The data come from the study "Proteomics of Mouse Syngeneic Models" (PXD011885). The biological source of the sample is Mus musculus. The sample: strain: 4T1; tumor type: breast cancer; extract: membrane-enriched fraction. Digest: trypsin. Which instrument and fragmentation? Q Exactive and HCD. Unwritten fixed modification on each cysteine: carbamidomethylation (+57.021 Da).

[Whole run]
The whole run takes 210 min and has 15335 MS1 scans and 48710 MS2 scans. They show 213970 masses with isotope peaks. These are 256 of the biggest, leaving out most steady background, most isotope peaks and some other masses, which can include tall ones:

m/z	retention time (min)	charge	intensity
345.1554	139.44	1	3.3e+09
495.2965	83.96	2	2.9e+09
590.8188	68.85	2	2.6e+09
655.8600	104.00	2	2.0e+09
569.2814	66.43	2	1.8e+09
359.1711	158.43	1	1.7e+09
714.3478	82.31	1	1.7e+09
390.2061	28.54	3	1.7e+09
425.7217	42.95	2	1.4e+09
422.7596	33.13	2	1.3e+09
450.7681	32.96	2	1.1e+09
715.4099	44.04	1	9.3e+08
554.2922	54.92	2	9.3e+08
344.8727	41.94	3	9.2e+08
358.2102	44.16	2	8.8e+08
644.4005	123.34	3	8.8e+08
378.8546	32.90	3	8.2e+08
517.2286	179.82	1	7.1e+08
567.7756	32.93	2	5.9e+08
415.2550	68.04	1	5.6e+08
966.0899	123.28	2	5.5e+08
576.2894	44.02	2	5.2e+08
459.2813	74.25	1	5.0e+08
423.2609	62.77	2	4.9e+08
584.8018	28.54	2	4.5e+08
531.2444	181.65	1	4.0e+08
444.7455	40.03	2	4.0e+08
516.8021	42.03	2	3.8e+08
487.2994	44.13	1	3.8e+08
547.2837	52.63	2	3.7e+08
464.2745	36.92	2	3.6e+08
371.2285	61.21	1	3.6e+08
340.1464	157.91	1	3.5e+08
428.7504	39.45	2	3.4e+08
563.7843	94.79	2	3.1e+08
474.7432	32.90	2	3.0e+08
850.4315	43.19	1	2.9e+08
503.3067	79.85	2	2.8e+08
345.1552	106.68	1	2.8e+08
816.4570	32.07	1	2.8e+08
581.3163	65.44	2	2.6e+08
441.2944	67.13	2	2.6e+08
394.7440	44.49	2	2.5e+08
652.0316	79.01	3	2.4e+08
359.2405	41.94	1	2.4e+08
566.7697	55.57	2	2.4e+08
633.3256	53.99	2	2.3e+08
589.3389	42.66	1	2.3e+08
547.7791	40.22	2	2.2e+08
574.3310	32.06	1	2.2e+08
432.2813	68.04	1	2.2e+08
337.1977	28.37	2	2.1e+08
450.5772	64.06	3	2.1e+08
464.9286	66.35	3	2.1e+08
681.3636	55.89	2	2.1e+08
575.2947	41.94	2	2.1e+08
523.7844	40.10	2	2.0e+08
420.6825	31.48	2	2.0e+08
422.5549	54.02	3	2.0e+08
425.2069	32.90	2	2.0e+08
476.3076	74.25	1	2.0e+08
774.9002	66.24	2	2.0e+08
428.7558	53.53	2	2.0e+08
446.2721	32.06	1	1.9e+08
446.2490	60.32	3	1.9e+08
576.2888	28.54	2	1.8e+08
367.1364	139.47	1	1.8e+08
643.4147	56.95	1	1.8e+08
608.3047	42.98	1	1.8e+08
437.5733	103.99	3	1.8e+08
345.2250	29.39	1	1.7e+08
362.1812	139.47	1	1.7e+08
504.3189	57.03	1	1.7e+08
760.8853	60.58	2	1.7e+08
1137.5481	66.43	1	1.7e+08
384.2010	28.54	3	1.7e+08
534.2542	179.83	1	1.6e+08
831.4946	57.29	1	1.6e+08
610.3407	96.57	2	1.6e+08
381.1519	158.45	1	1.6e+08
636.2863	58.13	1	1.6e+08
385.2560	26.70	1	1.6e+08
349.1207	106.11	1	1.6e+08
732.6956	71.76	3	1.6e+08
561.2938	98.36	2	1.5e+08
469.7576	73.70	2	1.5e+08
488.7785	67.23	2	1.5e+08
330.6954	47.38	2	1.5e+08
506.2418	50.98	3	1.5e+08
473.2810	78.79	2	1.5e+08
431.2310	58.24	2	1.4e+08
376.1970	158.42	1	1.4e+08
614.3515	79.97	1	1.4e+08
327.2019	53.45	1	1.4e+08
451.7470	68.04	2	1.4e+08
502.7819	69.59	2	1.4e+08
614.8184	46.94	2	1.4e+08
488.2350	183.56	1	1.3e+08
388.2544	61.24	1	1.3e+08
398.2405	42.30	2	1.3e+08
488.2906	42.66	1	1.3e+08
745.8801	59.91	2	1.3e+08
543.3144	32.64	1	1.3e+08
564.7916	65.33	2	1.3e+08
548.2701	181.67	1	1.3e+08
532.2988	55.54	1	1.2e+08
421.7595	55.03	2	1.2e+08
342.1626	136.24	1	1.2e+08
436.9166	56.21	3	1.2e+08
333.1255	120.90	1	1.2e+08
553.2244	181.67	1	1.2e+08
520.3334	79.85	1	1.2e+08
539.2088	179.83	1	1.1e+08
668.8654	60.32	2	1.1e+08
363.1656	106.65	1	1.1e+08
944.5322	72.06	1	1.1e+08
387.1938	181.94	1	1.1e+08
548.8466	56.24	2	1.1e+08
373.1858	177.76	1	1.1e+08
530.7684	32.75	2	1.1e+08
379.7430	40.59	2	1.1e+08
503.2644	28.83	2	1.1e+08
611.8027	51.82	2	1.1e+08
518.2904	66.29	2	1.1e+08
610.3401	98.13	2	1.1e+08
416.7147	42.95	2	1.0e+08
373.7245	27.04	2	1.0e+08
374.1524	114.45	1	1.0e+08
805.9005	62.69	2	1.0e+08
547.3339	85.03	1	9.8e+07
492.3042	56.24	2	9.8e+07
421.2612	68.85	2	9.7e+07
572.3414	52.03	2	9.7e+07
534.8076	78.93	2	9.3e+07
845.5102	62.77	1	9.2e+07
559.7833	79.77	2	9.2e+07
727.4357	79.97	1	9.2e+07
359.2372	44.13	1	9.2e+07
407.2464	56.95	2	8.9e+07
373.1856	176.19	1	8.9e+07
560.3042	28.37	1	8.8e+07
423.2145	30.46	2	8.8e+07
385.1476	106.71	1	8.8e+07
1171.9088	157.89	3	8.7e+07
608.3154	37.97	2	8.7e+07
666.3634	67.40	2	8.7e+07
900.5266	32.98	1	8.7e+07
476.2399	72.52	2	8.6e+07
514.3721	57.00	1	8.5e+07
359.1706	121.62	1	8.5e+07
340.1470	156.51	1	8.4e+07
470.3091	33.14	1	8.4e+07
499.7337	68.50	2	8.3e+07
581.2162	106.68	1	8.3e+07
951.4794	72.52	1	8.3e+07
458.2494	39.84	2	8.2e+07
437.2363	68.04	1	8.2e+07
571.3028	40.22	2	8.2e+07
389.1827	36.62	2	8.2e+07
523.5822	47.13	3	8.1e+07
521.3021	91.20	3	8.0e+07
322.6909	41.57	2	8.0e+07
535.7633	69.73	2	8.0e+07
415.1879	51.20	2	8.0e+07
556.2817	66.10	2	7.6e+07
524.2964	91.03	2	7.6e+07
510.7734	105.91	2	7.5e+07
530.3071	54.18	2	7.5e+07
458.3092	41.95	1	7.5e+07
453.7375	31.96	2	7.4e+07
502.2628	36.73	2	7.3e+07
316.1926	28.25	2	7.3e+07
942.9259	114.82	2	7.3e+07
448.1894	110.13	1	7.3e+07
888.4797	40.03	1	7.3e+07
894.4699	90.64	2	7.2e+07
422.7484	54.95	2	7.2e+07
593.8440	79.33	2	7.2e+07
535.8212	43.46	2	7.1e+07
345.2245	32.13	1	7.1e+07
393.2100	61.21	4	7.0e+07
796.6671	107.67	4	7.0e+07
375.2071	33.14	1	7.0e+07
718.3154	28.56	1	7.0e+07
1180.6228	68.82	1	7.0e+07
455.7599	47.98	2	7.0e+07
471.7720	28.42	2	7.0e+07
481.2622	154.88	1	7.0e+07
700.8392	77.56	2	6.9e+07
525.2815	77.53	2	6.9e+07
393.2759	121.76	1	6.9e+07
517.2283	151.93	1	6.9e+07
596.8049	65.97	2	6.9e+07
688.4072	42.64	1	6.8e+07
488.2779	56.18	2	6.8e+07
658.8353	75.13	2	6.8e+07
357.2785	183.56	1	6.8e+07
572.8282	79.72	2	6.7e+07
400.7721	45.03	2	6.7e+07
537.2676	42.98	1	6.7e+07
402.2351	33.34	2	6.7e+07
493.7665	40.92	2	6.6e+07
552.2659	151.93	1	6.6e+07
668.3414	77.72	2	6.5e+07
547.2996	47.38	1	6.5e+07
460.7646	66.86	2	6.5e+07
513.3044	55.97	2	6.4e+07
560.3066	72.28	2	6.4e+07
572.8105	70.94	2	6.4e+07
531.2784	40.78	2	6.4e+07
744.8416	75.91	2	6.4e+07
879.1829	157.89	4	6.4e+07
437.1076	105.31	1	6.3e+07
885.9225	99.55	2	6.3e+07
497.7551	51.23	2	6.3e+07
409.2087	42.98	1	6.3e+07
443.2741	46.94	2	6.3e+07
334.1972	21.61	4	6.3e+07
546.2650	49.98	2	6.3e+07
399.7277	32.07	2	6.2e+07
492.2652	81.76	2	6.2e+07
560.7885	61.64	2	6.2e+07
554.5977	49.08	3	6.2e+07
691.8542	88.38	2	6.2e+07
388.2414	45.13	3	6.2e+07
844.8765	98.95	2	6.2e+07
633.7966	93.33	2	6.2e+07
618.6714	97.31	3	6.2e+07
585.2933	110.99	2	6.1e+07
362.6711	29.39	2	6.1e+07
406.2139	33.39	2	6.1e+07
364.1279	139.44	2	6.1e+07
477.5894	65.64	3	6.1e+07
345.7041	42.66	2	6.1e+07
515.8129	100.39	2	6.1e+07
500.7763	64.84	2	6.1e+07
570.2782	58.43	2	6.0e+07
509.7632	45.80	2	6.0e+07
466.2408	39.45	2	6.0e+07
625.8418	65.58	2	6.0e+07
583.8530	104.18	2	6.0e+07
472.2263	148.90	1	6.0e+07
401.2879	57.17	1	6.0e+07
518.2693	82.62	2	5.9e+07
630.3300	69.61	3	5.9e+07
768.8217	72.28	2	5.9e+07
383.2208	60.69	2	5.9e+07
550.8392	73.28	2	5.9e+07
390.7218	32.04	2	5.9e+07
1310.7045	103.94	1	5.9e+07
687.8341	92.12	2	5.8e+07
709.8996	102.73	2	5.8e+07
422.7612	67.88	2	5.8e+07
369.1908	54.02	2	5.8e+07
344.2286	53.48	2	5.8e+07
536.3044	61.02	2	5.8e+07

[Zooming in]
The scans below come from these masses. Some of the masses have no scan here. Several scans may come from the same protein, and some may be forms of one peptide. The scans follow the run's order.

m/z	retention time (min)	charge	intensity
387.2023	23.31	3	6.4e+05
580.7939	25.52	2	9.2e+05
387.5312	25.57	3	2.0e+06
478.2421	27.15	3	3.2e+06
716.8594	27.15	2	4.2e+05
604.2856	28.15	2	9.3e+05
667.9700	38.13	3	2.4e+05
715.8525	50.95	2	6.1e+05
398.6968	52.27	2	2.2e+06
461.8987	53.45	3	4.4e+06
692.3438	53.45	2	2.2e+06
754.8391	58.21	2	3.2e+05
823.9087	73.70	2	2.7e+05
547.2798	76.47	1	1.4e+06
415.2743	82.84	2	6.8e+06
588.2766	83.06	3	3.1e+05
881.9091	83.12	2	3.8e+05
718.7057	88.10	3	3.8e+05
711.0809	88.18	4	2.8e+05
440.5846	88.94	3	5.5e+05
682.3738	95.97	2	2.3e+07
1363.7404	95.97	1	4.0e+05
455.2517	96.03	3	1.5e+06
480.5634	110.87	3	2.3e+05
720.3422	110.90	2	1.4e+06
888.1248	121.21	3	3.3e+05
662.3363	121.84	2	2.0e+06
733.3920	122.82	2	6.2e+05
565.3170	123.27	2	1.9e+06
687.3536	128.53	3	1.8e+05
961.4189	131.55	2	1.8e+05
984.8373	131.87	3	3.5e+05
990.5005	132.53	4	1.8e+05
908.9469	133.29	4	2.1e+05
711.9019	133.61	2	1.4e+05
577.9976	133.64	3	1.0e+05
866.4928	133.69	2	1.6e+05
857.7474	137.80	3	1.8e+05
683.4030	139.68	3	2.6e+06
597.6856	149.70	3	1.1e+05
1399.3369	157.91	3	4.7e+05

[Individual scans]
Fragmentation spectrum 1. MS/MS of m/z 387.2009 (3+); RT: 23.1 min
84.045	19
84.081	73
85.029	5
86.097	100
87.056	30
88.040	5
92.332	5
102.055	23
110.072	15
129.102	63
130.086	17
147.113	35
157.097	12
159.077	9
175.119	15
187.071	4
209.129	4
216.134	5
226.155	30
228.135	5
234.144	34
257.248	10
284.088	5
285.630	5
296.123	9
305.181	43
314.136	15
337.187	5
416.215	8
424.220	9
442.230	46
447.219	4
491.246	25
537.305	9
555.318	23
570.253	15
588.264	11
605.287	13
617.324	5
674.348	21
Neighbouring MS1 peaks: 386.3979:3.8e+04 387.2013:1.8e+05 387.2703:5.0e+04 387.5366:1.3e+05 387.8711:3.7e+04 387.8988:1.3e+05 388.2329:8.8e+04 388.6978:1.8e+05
Ranked matches: {"KPSELNGEASK": 0.90}
Ion assignments: y1+ (147.113) | y2+ (234.144) | y3+ (305.181) | y5+ (491.246) | y6+ (605.287) | b2+ (226.155) | b3++ (157.097) | b4+ (442.230) | b5+ (555.318) | y1-H2O+ (129.102) | y1-NH3+ (130.086) | y2-H2O+ (216.134) | y4-H2O+ (416.215) | y6-NH3+ (588.264) | b2-NH3+ (209.129) | b5-H2O+ (537.305) | int AS (159.077) | int GE (187.071) | int LN (228.135) | int PSE-H2O (296.123) | int PSE (314.136) | E-H2O immonium (84.045) | K-NH3 immonium (84.081) | L/I immonium (86.097) | N immonium (87.056) | E immonium (102.055)

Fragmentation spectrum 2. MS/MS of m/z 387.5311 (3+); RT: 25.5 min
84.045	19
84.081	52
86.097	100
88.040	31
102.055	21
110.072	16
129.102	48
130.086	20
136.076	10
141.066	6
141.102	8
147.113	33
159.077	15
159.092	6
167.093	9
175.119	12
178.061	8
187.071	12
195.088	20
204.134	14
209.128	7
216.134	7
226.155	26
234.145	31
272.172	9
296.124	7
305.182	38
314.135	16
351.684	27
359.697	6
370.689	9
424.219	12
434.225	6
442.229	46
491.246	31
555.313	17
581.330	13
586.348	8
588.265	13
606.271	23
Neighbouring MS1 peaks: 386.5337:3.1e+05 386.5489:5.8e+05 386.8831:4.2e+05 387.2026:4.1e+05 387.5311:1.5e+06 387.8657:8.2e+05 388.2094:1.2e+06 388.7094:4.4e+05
Against scan 1, the neutral mass is about 0.99 Da heavier. Shared peaks include scan 1's b2+, b4+, b5+, y1+, y2+, y3+ and y5+. Moved by the same mass: scan 1's y6+ to 606.271.
Ranked matches: {"KPSELN(deam)GEASK": 0.99}
Ion assignments: y1+ (147.113) | y2+ (234.145) | y3+ (305.182) | y4+ (434.225) | y5+ (491.246) | y6+ (606.271) | b2+ (226.155) | b4+ (442.229) | b5+ (555.313) | y1-H2O+ (129.102) | y1-NH3+ (130.086) | y2-H2O+ (216.134) | y6-H2O+ (588.265) | b2-NH3+ (209.128) | b4-H2O+ (424.219) | int AS-H2O (141.066) | int AS (159.077) | int GE (187.071) | int PSE-H2O (296.124) | int PSE (314.135) | E-H2O immonium (84.045) | K-NH3 immonium (84.081) | L/I immonium (86.097) | E immonium (102.055)

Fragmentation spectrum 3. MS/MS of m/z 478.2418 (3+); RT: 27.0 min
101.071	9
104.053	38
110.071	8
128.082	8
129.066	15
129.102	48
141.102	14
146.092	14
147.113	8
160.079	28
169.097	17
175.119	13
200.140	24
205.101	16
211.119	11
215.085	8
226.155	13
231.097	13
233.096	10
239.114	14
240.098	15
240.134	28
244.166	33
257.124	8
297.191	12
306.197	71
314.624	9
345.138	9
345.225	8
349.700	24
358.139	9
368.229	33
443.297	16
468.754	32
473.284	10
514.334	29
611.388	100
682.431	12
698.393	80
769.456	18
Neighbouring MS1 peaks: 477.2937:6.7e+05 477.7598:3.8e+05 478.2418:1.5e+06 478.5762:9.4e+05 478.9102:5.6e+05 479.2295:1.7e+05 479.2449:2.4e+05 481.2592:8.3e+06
Ranked matches: {"MTENSTSAPAAKPK": 0.99}
Ion assignments: y1+ (147.113) | y2+ (244.166) | y4+ (443.297) | y5+ (514.334) | y6+ (611.388) | y6++ (306.197) | y7+ (682.431) | y8+ (769.456) | b2+ (233.096) | y1-H2O+ (129.102) | y2-H2O+ (226.155) | b2-H2O+ (215.085) | a2+ (205.101) | int AP-CO (141.102) | int AP (169.097) | int AK (200.140) | int TE (231.097) | int APA (240.134) | int AKP (297.191) | int TEN (345.138) | int PAAK (368.229) | M immonium (104.053)

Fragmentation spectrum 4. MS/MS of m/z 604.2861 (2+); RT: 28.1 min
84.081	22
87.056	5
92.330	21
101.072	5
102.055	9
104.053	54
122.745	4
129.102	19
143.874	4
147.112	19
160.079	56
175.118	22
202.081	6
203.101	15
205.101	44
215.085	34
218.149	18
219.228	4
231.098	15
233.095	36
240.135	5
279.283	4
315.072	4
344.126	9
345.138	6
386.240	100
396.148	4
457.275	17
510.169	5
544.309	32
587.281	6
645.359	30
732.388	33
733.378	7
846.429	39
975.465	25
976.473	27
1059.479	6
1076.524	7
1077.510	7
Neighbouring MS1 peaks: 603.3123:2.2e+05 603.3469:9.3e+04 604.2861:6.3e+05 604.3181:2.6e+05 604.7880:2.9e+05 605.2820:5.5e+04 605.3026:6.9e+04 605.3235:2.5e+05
Compared with scan 3, the neutral mass is about 225.15 Da lighter. Shared peaks include that scan's b2+ and y1+. Shifted by that mass: that scan's y4+ to 218.149 (y2+ here), y6+ to 386.240 (y4+ here), y7+ to 457.275 (y5+ here), y8+ to 544.309 (y6+ here).
Ranked matches: {"MTENSTSAPAAK": 0.99}
Ion assignments: y1+ (147.112) | y2+ (218.149) | y4+ (386.240) | y5+ (457.275) | y6+ (544.309) | y7+ (645.359) | y8+ (732.388) | y9+ (846.429) | y10+ (975.465) | y11+ (1076.524) | b2+ (233.095) | y1-H2O+ (129.102) | b2-H2O+ (215.085) | b3-H2O+ (344.126) | a2+ (205.101) | int NS (202.081) | int TE-CO (203.101) | int TE (231.098) | int APA (240.135) | int TEN (345.138) | K-NH3 immonium (84.081) | N immonium (87.056) | E immonium (102.055) | M immonium (104.053) | y10+ 13C (976.473)

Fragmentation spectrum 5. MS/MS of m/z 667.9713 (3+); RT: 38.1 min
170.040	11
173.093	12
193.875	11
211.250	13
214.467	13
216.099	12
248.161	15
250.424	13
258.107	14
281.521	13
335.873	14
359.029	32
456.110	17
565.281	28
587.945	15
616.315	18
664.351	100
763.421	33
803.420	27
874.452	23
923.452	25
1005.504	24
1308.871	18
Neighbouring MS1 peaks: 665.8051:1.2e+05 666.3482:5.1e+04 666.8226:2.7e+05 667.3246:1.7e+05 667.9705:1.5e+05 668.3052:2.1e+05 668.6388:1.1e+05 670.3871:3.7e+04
Ranked matches: {"KEDESSQSSTCVVDTTTK": 0.90}
Ion assignments: y2+ (248.161) | y5+ (565.281) | y6+ (664.351) | y7+ (763.421) | y8+ (923.452) | int SQ (216.099)

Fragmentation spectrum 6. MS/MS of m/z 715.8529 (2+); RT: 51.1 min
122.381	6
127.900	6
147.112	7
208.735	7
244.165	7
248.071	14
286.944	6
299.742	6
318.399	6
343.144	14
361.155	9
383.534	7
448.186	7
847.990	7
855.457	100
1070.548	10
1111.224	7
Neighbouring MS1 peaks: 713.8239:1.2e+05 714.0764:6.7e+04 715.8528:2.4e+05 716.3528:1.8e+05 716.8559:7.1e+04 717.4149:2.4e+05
Ranked matches: {"CSLSQPGPSVSSPK": 0.90}
Ion assignments: y1+ (147.112) | y2+ (244.165) | y9+ (855.457) | y11+ (1070.548) | b2+ (248.071) | b3+ (361.155) | b4+ (448.186) | b3-H2O+ (343.144)

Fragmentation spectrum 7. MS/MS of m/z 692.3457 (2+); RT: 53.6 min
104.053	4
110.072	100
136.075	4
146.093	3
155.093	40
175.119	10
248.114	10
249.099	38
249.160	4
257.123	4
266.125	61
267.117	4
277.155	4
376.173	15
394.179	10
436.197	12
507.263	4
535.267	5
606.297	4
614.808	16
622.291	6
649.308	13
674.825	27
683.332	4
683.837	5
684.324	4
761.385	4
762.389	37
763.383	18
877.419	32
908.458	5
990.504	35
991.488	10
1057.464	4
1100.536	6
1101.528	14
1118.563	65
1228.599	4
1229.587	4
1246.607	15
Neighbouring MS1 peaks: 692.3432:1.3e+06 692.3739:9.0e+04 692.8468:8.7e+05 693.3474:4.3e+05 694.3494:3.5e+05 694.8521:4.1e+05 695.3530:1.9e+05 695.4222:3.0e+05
Ranked matches: {"HQQIDLNVTCR": 0.99}
Ion assignments: y1+ (175.119) | y3+ (436.197) | y4+ (535.267) | y5+ (649.308) | y6+ (762.389) | y7+ (877.419) | y8+ (990.504) | y9+ (1118.563) | y10+ (1246.607) | b2+ (266.125) | b3+ (394.179) | b4+ (507.263) | b5+ (622.291) | y9-NH3+ (1101.528) | y10-H2O+ (1228.599) | y10-NH3+ (1229.587) | y10-H2O++ (614.808) | b2-H2O+ (248.114) | b2-NH3+ (249.099) | b3-H2O+ (376.173) | precursor-H2O++ (683.332) | precursor-NH3++ (683.837) | int QQ (257.123) | H immonium (110.072)

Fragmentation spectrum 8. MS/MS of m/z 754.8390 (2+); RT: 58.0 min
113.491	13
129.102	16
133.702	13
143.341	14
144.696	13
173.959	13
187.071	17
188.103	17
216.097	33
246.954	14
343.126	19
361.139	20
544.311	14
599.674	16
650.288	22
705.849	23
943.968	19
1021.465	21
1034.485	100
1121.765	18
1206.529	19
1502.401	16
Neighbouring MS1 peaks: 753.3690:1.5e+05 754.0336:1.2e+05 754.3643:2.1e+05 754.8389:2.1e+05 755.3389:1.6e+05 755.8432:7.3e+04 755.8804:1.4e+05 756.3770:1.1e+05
Ranked matches: {"NTSGDPSSLESQMR": 0.90}
Ion assignments: y5+ (650.288) | y9+ (1034.485) | y11+ (1206.529) | b2+ (216.097) | b4-NH3+ (343.126) | a2+ (188.103)

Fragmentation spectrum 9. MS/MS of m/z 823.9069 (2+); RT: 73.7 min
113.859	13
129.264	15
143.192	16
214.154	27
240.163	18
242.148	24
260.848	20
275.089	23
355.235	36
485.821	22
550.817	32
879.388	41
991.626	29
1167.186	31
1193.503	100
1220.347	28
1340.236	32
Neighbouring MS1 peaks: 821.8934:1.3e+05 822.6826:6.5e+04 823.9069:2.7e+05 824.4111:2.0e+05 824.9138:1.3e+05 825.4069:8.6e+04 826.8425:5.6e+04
Ranked matches: {"QLLVNAEGSDCLEAK": 0.90}
Ion assignments: y8+ (879.388) | y11+ (1193.503) | b2+ (242.148) | b3+ (355.235) | a2+ (214.154)

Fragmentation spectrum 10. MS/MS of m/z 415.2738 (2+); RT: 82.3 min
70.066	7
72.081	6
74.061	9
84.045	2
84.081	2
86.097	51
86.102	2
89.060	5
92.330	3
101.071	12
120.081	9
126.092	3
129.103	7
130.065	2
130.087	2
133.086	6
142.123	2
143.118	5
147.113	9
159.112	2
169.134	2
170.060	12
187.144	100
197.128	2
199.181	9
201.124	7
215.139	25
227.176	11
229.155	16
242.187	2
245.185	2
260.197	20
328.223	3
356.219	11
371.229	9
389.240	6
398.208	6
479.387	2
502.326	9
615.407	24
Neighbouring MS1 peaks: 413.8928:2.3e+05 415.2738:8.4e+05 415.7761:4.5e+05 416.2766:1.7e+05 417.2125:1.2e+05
Ranked matches: {"ILTIEIK": 0.50, "ITIEILK": 0.15, "ITLELLK": 0.15, "other": 0.20}
Ion assignments (best match): y1+ (147.113) | y2+ (260.197) | y3+ (389.240) | y4+ (502.326) | b2+ (227.176) | b3+ (328.223) | y1-H2O+ (129.103) | y1-NH3+ (130.087) | y2-H2O+ (242.187) | y3-H2O+ (371.229) | a2+ (199.181) | int IEI (356.219) | T immonium (74.061) | E-H2O immonium (84.045) | K-NH3 immonium (84.081) | L/I immonium (86.097)

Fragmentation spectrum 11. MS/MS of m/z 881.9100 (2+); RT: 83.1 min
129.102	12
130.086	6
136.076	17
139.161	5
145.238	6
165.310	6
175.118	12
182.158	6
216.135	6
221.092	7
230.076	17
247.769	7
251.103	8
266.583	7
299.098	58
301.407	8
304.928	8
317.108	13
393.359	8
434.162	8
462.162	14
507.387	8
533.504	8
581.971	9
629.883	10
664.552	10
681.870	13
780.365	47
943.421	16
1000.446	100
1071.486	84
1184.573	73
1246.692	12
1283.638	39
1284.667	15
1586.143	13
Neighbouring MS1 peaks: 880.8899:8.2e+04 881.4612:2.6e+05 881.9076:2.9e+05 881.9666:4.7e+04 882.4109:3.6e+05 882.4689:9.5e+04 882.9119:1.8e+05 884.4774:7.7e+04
Ranked matches: {"DNSYVIAGYYQANER": 0.99}
Ion assignments: y1+ (175.118) | y6+ (780.365) | y7+ (943.421) | y8+ (1000.446) | y9+ (1071.486) | y10+ (1184.573) | y11+ (1283.638) | b2+ (230.076) | b3+ (317.108) | b3-H2O+ (299.098) | b4-H2O+ (462.162) | int GY (221.092) | int SY (251.103) | Y immonium (136.076)

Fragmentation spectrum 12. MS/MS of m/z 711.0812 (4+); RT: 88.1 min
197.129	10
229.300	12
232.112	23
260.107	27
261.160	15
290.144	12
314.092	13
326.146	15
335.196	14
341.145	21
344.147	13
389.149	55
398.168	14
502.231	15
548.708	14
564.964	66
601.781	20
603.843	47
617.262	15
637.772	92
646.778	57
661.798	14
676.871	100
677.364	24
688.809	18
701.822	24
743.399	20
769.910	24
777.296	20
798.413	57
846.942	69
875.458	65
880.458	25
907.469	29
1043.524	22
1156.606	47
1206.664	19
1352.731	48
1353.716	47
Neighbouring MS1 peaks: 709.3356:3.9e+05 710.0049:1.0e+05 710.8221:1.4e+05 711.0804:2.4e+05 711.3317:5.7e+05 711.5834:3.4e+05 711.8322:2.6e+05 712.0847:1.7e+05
Ranked matches: {"CVELDCWEGPGGEPVIYHGHTLTSK": 0.99}
Ion assignments: y3+ (335.196) | y7+ (743.399) | y8+ (880.458) | y9+ (1043.524) | y10+ (1156.606) | y12+ (1352.731) | y12++ (676.871) | y14++ (769.910) | y15++ (798.413) | y16++ (846.942) | y16+++ (564.964) | y17++ (875.458) | b2+ (260.107) | b3+ (389.149) | b4+ (502.231) | b5+ (617.262) | b6+ (777.296) | a2+ (232.112) | int PV (197.129) | int EGPG (341.145)

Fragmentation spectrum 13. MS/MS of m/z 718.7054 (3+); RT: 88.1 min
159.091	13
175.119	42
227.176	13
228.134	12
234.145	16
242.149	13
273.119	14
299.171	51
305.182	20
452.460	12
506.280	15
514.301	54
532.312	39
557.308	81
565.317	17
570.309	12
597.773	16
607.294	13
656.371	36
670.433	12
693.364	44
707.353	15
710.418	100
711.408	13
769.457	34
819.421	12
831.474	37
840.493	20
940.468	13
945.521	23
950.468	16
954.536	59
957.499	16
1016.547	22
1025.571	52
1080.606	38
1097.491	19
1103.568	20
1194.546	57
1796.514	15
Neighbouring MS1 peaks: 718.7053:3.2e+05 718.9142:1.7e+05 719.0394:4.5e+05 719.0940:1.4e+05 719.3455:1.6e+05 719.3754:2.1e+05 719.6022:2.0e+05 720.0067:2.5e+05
Ranked matches: {"LNSHLQQETSANLWNLASK": 0.99}
Ion assignments: y2+ (234.145) | y3+ (305.182) | y5+ (532.312) | y7+ (831.474) | y8+ (945.521) | y9+ (1016.547) | y10+ (1103.568) | b2+ (228.134) | b5+ (565.317) | b6+ (693.364) | b8+ (950.468) | y5-H2O+ (514.301) | int SAN (273.119) | int ANL (299.171) | W immonium (159.091)

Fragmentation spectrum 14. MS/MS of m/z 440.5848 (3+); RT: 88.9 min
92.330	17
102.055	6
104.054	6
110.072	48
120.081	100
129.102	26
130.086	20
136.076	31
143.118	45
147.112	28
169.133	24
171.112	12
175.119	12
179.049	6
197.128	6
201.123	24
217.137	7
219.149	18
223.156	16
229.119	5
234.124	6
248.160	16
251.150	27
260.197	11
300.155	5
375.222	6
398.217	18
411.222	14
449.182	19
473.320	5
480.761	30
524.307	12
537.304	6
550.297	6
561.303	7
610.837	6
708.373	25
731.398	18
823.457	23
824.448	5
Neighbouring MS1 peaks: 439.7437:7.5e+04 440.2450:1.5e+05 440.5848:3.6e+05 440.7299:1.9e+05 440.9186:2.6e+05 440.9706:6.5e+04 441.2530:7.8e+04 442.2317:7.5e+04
Ranked matches: {"VFLHLADIYTK": 0.99}
Ion assignments: y1+ (147.112) | y2+ (248.160) | y3+ (411.222) | y4+ (524.307) | y7+ (823.457) | y8++ (480.761) | y9++ (537.304) | y10++ (610.837) | y1-H2O+ (129.102) | y1-NH3+ (130.086) | a2+ (219.149) | int DI-CO (201.123) | int LH-CO (223.156) | int DI (229.119) | int LH (251.150) | int LAD (300.155) | int FLH (398.217) | H immonium (110.072) | F immonium (120.081) | Y immonium (136.076)

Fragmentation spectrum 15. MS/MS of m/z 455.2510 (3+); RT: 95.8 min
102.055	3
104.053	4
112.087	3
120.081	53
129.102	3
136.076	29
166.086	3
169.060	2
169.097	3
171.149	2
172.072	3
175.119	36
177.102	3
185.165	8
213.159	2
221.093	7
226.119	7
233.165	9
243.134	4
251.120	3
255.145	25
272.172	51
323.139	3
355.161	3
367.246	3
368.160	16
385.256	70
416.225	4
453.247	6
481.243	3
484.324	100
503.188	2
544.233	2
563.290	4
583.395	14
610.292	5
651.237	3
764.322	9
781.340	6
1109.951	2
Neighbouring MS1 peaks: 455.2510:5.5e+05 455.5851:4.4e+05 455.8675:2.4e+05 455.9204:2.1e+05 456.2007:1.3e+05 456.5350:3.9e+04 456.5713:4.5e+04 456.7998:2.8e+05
Ranked matches: {"YGFIEGNVVIPR": 0.99}
Ion assignments: y1+ (175.119) | y2+ (272.172) | y3+ (385.256) | y4+ (484.324) | y5+ (583.395) | b2+ (221.093) | b3+ (368.160) | b4+ (481.243) | b5+ (610.292) | b7+ (781.340) | y2-NH3+ (255.145) | y3-H2O+ (367.246) | b7-NH3+ (764.322) | a4+ (453.247) | int GN (172.072) | int VI-CO (185.165) | int VI (213.159) | int IE (243.134) | E immonium (102.055) | R-NH3 immonium (112.087) | F immonium (120.081) | Y immonium (136.076)

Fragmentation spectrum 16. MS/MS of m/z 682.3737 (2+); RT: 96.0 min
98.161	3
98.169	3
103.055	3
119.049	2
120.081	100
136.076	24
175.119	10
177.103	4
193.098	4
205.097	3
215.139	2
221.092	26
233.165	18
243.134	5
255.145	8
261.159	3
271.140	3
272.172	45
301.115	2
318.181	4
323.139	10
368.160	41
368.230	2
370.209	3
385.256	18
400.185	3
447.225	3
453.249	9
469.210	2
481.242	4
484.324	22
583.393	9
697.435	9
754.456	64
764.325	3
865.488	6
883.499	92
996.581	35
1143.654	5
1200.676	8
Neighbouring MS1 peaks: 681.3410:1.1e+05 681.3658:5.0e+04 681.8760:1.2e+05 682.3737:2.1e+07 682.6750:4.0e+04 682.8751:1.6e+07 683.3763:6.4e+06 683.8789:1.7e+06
The same neutral mass as scan 15, at another charge and at about the same time. Recurring here: scan 15's b2+, b3+, b4+, y1+, y2+, y3+, y4+ and y5+.
Ranked matches: {"YGFIEGNVVIPR": 0.99}
Ion assignments: y1+ (175.119) | y2+ (272.172) | y3+ (385.256) | y4+ (484.324) | y5+ (583.393) | y6+ (697.435) | y7+ (754.456) | y8+ (883.499) | y9+ (996.581) | y10+ (1143.654) | y11+ (1200.676) | b2+ (221.092) | b3+ (368.160) | b4+ (481.242) | y2-NH3+ (255.145) | y3-NH3+ (368.230) | y8-H2O+ (865.488) | b7-NH3+ (764.325) | a2+ (193.098) | a4+ (453.249) | int GF-CO (177.103) | int GF (205.097) | int IE-CO (215.139) | int FI-CO (233.165) | int IE (243.134) | int FI (261.159) | int GNV (271.140) | int EGN (301.115) | int GFI (318.181) | int GNVV (370.209) | int EGNV (400.185) | int GFIE (447.225) | F immonium (120.081) | Y immonium (136.076)

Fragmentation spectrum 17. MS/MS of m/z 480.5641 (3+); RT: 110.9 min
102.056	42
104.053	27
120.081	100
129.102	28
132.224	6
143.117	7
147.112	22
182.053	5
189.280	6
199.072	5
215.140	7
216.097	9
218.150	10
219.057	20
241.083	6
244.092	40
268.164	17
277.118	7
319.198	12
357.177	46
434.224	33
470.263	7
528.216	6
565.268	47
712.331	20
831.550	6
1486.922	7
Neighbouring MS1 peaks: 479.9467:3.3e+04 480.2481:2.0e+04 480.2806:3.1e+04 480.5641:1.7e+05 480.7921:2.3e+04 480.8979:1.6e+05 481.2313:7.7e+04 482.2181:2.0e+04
Ranked matches: {"NELLEEFMDTAK": 0.99}
Ion assignments: y1+ (147.112) | y2+ (218.150) | y3+ (319.198) | y4+ (434.224) | y5+ (565.268) | y6+ (712.331) | b2+ (244.092) | b3+ (357.177) | b4+ (470.263) | y1-H2O+ (129.102) | a2+ (216.097) | int EF (277.118) | E immonium (102.056) | M immonium (104.053) | F immonium (120.081)

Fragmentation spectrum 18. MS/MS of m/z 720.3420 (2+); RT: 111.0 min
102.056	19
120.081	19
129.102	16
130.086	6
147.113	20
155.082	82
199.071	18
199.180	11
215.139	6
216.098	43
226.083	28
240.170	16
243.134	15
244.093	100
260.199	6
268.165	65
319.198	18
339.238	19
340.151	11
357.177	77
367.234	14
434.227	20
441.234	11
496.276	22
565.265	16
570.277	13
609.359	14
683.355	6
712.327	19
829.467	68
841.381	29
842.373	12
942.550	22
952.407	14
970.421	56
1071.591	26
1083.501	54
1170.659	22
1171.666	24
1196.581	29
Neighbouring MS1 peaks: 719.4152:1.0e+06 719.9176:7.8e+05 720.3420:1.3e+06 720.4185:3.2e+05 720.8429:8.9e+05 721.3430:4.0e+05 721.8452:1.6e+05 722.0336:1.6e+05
Same neutral mass as scan 17, at another charge and at about the same time. Recurring here: that scan's b2+, b3+, y1+, y3+, y4+, y5+ and y6+.
Ranked matches: {"NELLEEFMDTAK": 0.99}
Ion assignments: y1+ (147.113) | y3+ (319.198) | y4+ (434.227) | y5+ (565.265) | y6+ (712.327) | y7+ (841.381) | y8+ (970.421) | y9+ (1083.501) | y10+ (1196.581) | b2+ (244.093) | b3+ (357.177) | y1-H2O+ (129.102) | y1-NH3+ (130.086) | y8-H2O+ (952.407) | b2-H2O+ (226.083) | b3-NH3+ (340.151) | a2+ (216.098) | int EL-CO (215.139) | int EL (243.134) | E immonium (102.056) | F immonium (120.081)

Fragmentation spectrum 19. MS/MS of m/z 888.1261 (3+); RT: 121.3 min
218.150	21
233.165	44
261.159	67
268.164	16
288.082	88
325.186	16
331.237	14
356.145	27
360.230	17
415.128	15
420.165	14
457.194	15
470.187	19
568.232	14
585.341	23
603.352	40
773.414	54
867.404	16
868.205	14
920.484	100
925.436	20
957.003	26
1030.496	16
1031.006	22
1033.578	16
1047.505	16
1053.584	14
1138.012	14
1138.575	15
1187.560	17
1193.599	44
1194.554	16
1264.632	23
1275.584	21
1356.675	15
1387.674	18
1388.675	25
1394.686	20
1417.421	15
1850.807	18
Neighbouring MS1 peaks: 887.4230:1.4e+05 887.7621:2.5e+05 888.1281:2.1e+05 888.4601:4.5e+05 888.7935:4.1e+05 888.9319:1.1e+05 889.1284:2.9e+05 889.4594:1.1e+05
Ranked matches: {"LFVATAPLPEETEACLFNQEALAK": 0.90}
Ion assignments: y2+ (218.150) | y3+ (331.237) | y7+ (773.414) | y8+ (920.484) | y9+ (1033.578) | y10+ (1193.599) | y11+ (1264.632) | y16++ (925.436) | y18++ (1030.496) | b2+ (261.159) | b3+ (360.230) | b6+ (603.352) | b6-H2O+ (585.341) | a2+ (233.165) | int PEE (356.145) | int PEET (457.194) | y18++ 13C (1031.006)

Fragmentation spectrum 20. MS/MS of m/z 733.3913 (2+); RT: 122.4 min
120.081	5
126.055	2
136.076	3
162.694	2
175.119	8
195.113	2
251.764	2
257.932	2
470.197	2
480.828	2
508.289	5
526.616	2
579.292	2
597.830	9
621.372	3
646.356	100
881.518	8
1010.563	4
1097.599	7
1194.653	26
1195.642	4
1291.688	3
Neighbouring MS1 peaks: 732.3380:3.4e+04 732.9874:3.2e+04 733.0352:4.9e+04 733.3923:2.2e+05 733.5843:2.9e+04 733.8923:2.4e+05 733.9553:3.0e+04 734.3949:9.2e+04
Ranked matches: {"SPSPSEFLLSVFR": 0.80, "SSPPSEFLLSVFR": 0.20}
Ion assignments (best match): y1+ (175.119) | y4+ (508.289) | y5+ (621.372) | y7+ (881.518) | y8+ (1010.563) | y9+ (1097.599) | y10+ (1194.653) | y10++ (597.830) | F immonium (120.081)

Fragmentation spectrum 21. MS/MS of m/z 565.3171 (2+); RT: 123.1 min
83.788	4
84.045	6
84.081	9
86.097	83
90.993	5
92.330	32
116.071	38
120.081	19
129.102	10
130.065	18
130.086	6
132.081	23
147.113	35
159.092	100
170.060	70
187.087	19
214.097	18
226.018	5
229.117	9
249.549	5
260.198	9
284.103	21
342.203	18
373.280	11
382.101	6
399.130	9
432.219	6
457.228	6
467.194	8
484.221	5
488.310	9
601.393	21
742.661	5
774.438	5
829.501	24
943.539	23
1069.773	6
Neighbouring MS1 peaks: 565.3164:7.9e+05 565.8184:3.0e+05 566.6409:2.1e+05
Ranked matches: {"WNDILDLLK": 0.99}
Ion assignments: y1+ (147.113) | y2+ (260.198) | y3+ (373.280) | y4+ (488.310) | y5+ (601.393) | y7+ (829.501) | y8+ (943.539) | y1-H2O+ (129.102) | y1-NH3+ (130.086) | b2-NH3+ (284.103) | b3-NH3+ (399.130) | int DI (229.117) | int DIL (342.203) | int DILD (457.228) | K-NH3 immonium (84.081) | L/I immonium (86.097) | W immonium (159.092)

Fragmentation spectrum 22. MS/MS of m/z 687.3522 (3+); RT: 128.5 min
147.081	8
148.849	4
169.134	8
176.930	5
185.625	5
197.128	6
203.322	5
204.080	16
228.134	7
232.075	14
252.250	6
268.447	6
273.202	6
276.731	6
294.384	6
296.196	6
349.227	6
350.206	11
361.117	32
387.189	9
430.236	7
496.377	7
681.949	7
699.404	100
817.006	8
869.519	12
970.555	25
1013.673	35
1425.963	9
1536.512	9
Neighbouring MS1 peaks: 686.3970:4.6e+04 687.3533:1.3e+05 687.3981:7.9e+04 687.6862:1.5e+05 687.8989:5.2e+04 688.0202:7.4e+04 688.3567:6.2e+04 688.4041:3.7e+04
Ranked matches: {"MDSQWTDLLTGIPVVQEK": 0.60, "other": 0.40}
Ion assignments: y6+ (699.404) | y6++ (350.206) | y8+ (869.519) | y9+ (970.555) | y3-NH3+ (387.189) | int PVV (296.196)

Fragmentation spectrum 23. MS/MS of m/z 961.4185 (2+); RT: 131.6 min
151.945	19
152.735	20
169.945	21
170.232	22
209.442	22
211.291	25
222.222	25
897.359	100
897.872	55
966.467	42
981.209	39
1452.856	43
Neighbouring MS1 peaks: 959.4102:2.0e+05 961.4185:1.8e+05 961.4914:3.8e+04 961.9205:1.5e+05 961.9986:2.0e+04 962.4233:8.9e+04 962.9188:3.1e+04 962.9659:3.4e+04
Ranked matches: {"HFPGEDGDTDEEFWIK": 0.50, "other": 0.50}
Ion assignments: y7+ (966.467)

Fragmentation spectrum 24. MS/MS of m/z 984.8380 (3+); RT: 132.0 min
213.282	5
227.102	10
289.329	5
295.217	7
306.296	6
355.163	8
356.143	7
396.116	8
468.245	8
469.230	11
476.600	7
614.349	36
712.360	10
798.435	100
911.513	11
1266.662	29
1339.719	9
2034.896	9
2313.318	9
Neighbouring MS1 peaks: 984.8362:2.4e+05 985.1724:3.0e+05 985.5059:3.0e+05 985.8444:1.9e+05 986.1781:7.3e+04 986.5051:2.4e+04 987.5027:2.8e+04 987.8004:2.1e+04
Ranked matches: {"SILGDMLVTQALDSQNPEELPSPEQLK": 0.60, "other": 0.40}
Ion assignments: y5+ (614.349) | y7+ (798.435) | y8+ (911.513) | y11+ (1266.662) | b5-H2O+ (468.245) | b7-H2O+ (712.360) | b13-H2O+ (1339.719) | int PE (227.102) | int PEQ (355.163) | int PEE (356.143) | int PEEL (469.230)

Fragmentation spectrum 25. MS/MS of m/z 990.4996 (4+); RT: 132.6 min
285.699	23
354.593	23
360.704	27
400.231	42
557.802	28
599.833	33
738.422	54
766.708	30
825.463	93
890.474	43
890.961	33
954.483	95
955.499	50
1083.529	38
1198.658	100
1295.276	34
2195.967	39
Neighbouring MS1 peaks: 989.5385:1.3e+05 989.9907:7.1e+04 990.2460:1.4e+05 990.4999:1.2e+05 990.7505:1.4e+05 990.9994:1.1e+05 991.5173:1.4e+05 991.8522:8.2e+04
Ranked matches: {"LLLFSSPGEAPNTPSSSEEFSPPNGSLFIESPQLPQR picked at isotope +2": 0.55, "other": 0.45}
Ion assignments: y3+ (400.231) | y6+ (738.422) | y7+ (825.463) | y8+ (954.483) | y16++ (890.474)

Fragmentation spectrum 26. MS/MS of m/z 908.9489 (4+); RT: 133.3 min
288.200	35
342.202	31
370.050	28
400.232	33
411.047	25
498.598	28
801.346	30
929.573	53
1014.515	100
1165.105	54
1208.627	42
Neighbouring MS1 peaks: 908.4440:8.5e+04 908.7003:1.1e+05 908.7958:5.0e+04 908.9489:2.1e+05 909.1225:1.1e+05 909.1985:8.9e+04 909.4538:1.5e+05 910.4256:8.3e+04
Ranked matches: {"DLINEACWDVSSGGVNLQSMDSSHVSLVQLTLR picked at isotope +2": 0.55, "other": 0.45}
Ion assignments: y2+ (288.200) | y8+ (929.573) | y18++ (1014.515) | b3+ (342.202)

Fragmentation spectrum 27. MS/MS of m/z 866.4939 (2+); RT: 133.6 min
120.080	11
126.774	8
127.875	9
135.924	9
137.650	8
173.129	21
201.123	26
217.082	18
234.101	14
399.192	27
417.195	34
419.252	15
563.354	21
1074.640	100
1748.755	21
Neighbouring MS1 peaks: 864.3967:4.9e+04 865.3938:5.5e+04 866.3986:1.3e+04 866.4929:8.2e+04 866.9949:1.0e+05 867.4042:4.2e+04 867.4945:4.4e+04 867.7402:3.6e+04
Ranked matches: {"SLSEIQPGMLLIGFVK": 0.90}
Ion assignments: y5+ (563.354) | y10+ (1074.640) | b2+ (201.123) | b4+ (417.195) | b4-H2O+ (399.192) | a2+ (173.129) | int SE (217.082) | F immonium (120.080)

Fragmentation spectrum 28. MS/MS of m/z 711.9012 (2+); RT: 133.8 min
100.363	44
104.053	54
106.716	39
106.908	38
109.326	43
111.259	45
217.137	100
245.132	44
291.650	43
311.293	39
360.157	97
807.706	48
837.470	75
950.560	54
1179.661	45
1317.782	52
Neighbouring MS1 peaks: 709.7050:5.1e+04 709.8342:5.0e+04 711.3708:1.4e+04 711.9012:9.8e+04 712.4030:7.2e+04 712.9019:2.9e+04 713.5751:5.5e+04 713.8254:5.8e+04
Ranked matches: {"MLDILAEYLTIK": 0.90}
Ion assignments: y7+ (837.470) | y8+ (950.560) | b2+ (245.132) | b3+ (360.157) | a2+ (217.137) | M immonium (104.053)

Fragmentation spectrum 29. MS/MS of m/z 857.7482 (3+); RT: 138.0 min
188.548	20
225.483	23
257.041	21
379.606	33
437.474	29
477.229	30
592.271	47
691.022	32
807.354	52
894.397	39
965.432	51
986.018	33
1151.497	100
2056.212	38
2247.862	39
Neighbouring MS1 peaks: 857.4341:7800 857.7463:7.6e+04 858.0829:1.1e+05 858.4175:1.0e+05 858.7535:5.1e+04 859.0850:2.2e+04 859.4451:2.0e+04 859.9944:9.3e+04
Ranked matches: {"TSVTSLLDGLSQAFGEASSQSGGTDR": 0.60, "other": 0.40}
Ion assignments: y6+ (592.271) | y9+ (894.397) | y10+ (965.432) | y12+ (1151.497)

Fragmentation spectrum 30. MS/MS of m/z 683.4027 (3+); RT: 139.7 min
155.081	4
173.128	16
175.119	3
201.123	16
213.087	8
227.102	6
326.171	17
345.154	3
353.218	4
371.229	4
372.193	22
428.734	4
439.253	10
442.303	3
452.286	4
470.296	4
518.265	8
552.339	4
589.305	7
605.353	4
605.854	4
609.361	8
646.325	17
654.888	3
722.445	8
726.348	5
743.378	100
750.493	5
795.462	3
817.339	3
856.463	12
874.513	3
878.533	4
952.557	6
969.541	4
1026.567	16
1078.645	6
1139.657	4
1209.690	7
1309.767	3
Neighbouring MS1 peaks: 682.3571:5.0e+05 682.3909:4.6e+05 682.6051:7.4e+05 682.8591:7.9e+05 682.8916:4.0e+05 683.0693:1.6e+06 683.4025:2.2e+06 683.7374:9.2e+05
Ranked matches: unassigned

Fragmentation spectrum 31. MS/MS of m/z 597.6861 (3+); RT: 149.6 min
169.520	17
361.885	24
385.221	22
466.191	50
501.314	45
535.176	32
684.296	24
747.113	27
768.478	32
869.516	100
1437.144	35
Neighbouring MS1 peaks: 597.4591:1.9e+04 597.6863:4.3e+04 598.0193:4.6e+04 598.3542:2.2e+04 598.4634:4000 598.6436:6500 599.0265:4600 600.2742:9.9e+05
Ranked matches: {"(pyro)-QLDSGLLLVTGPLVINR": 0.60, "other": 0.40}
Ion assignments: y4+ (501.314) | y7+ (768.478) | y8+ (869.516) | y3-NH3+ (385.221) | b5-H2O+ (466.191)

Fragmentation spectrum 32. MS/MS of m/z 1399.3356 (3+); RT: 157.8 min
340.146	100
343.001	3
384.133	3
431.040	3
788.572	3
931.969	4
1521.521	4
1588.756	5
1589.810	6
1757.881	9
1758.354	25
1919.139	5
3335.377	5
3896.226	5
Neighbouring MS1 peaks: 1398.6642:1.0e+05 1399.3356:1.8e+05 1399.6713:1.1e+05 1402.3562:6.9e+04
Ranked matches: {"FLECESGENKPLLLLM(ox)NMQEILSCLYESQEEGFVK picked at isotope +2": 0.30, "FLECESGENKPLLLLMNM(ox)QEILSCLYESQEEGFVK picked at isotope +2": 0.25, "other": 0.45}
Ion assignments (best match): y30++ (1758.354)

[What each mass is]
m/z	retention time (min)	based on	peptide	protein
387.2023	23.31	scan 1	KPSELNGEASK	Cd44
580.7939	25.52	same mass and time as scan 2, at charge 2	KPSELN(deam)GEASK	Cd44
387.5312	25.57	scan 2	KPSELN(deam)GEASK	Cd44
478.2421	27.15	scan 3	MTENSTSAPAAKPK	H1-0
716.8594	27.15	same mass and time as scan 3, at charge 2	MTENSTSAPAAKPK	H1-0
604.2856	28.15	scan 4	MTENSTSAPAAK	H1-0
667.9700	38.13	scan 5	KEDESSQSSTCVVDTTTK	Tmem201
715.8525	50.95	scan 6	CSLSQPGPSVSSPK	Syne1
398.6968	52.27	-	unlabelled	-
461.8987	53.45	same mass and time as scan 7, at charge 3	HQQIDLNVTCR	Cd44
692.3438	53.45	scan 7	HQQIDLNVTCR	Cd44
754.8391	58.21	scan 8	NTSGDPSSLESQMR	a variant or close relative of Syne1
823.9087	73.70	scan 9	QLLVNAEGSDCLEAK	Syne1
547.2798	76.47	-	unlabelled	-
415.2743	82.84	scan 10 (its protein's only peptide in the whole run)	ILTIEIK (only a guess)	Dnajb4, if the peptide is right (rests on one peptide)
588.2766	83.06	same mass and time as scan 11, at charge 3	DNSYVIAGYYQANER	Emc8
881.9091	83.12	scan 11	DNSYVIAGYYQANER	Emc8
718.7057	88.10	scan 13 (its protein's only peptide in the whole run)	LNSHLQQETSANLWNLASK	Fastkd5 (rests on one peptide)
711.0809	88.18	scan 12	CVELDCWEGPGGEPVIYHGHTLTSK	Plcd3
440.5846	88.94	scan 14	VFLHLADIYTK	Pdcd11
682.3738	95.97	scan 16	YGFIEGNVVIPR	Cd44
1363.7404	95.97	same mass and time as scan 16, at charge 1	YGFIEGNVVIPR	Cd44
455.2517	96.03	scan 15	YGFIEGNVVIPR	Cd44
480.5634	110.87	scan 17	NELLEEFMDTAK	Ptcd3
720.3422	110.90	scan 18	NELLEEFMDTAK	Ptcd3
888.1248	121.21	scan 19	LFVATAPLPEETEACLFNQEALAK	Syne1
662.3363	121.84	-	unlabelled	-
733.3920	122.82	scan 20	SPSPSEFLLSVFR (uncertain)	Glyco-gag polyprotein (A0A7S8ZXA0), if the peptide is right
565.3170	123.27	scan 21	WNDILDLLK	Ptcd3
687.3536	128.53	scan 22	MDSQWTDLLTGIPVVQEK (uncertain)	Syne1, if the peptide is right
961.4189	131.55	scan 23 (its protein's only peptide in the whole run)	HFPGEDGDTDEEFWIK (uncertain)	Cecr2, if the peptide is right (rests on one peptide)
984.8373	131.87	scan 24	SILGDMLVTQALDSQNPEELPSPEQLK (uncertain)	Plcd3, if the peptide is right
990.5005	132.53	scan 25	LLLFSSPGEAPNTPSSSEEFSPPNGSLFIESPQLPQR picked at isotope +2 (uncertain)	Tmem201, if the peptide is right
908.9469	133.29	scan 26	DLINEACWDVSSGGVNLQSMDSSHVSLVQLTLR picked at isotope +2 (uncertain)	Pcna, if the peptide is right
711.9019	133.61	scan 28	MLDILAEYLTIK	Chd2
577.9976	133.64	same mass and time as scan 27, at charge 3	SLSEIQPGMLLIGFVK	Pdcd11
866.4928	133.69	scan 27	SLSEIQPGMLLIGFVK	Pdcd11
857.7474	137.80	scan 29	TSVTSLLDGLSQAFGEASSQSGGTDR (uncertain)	Syne1, if the peptide is right
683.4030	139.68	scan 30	unlabelled	-
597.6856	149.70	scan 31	(pyro)-QLDSGLLLVTGPLVINR (uncertain)	Rpl6, if the peptide is right
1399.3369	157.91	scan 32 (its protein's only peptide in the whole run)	FLECESGENKPLLLLM(ox)NMQEILSCLYESQEEGFVK picked at isotope +2 (only a guess)	Nlrp2, if the peptide is right (rests on one peptide)

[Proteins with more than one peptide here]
- Scans 1, 2, 7, 15 and 16: 3 peptides of CD44 antigen (Cd44, P15379). These scans cover residues 21-31, 81-92 and 731-741 of its 778 residues.
- Scans 3 and 4: 2 peptides of Histone H1.0 (H1-0, P10922). These scans cover residues 1-14 of its 194 residues.
- Scans 6, 8, 9 and 19: 4 peptides of Nesprin-1 (Syne1, Q6ZWR6) or of its close relatives. Scans 22 and 29 may belong here too.
- Scans 14 and 27: 2 peptides of Protein RRP5 homolog (Pdcd11, Q6NS46). These scans cover residues 722-737 and 1684-1694 of its 1862 residues.
- Scans 17, 18 and 21: 2 peptides of Small ribosomal subunit protein mS39 (Ptcd3, Q14C51). These scans cover residues 312-320 and 608-619 of its 685 residues.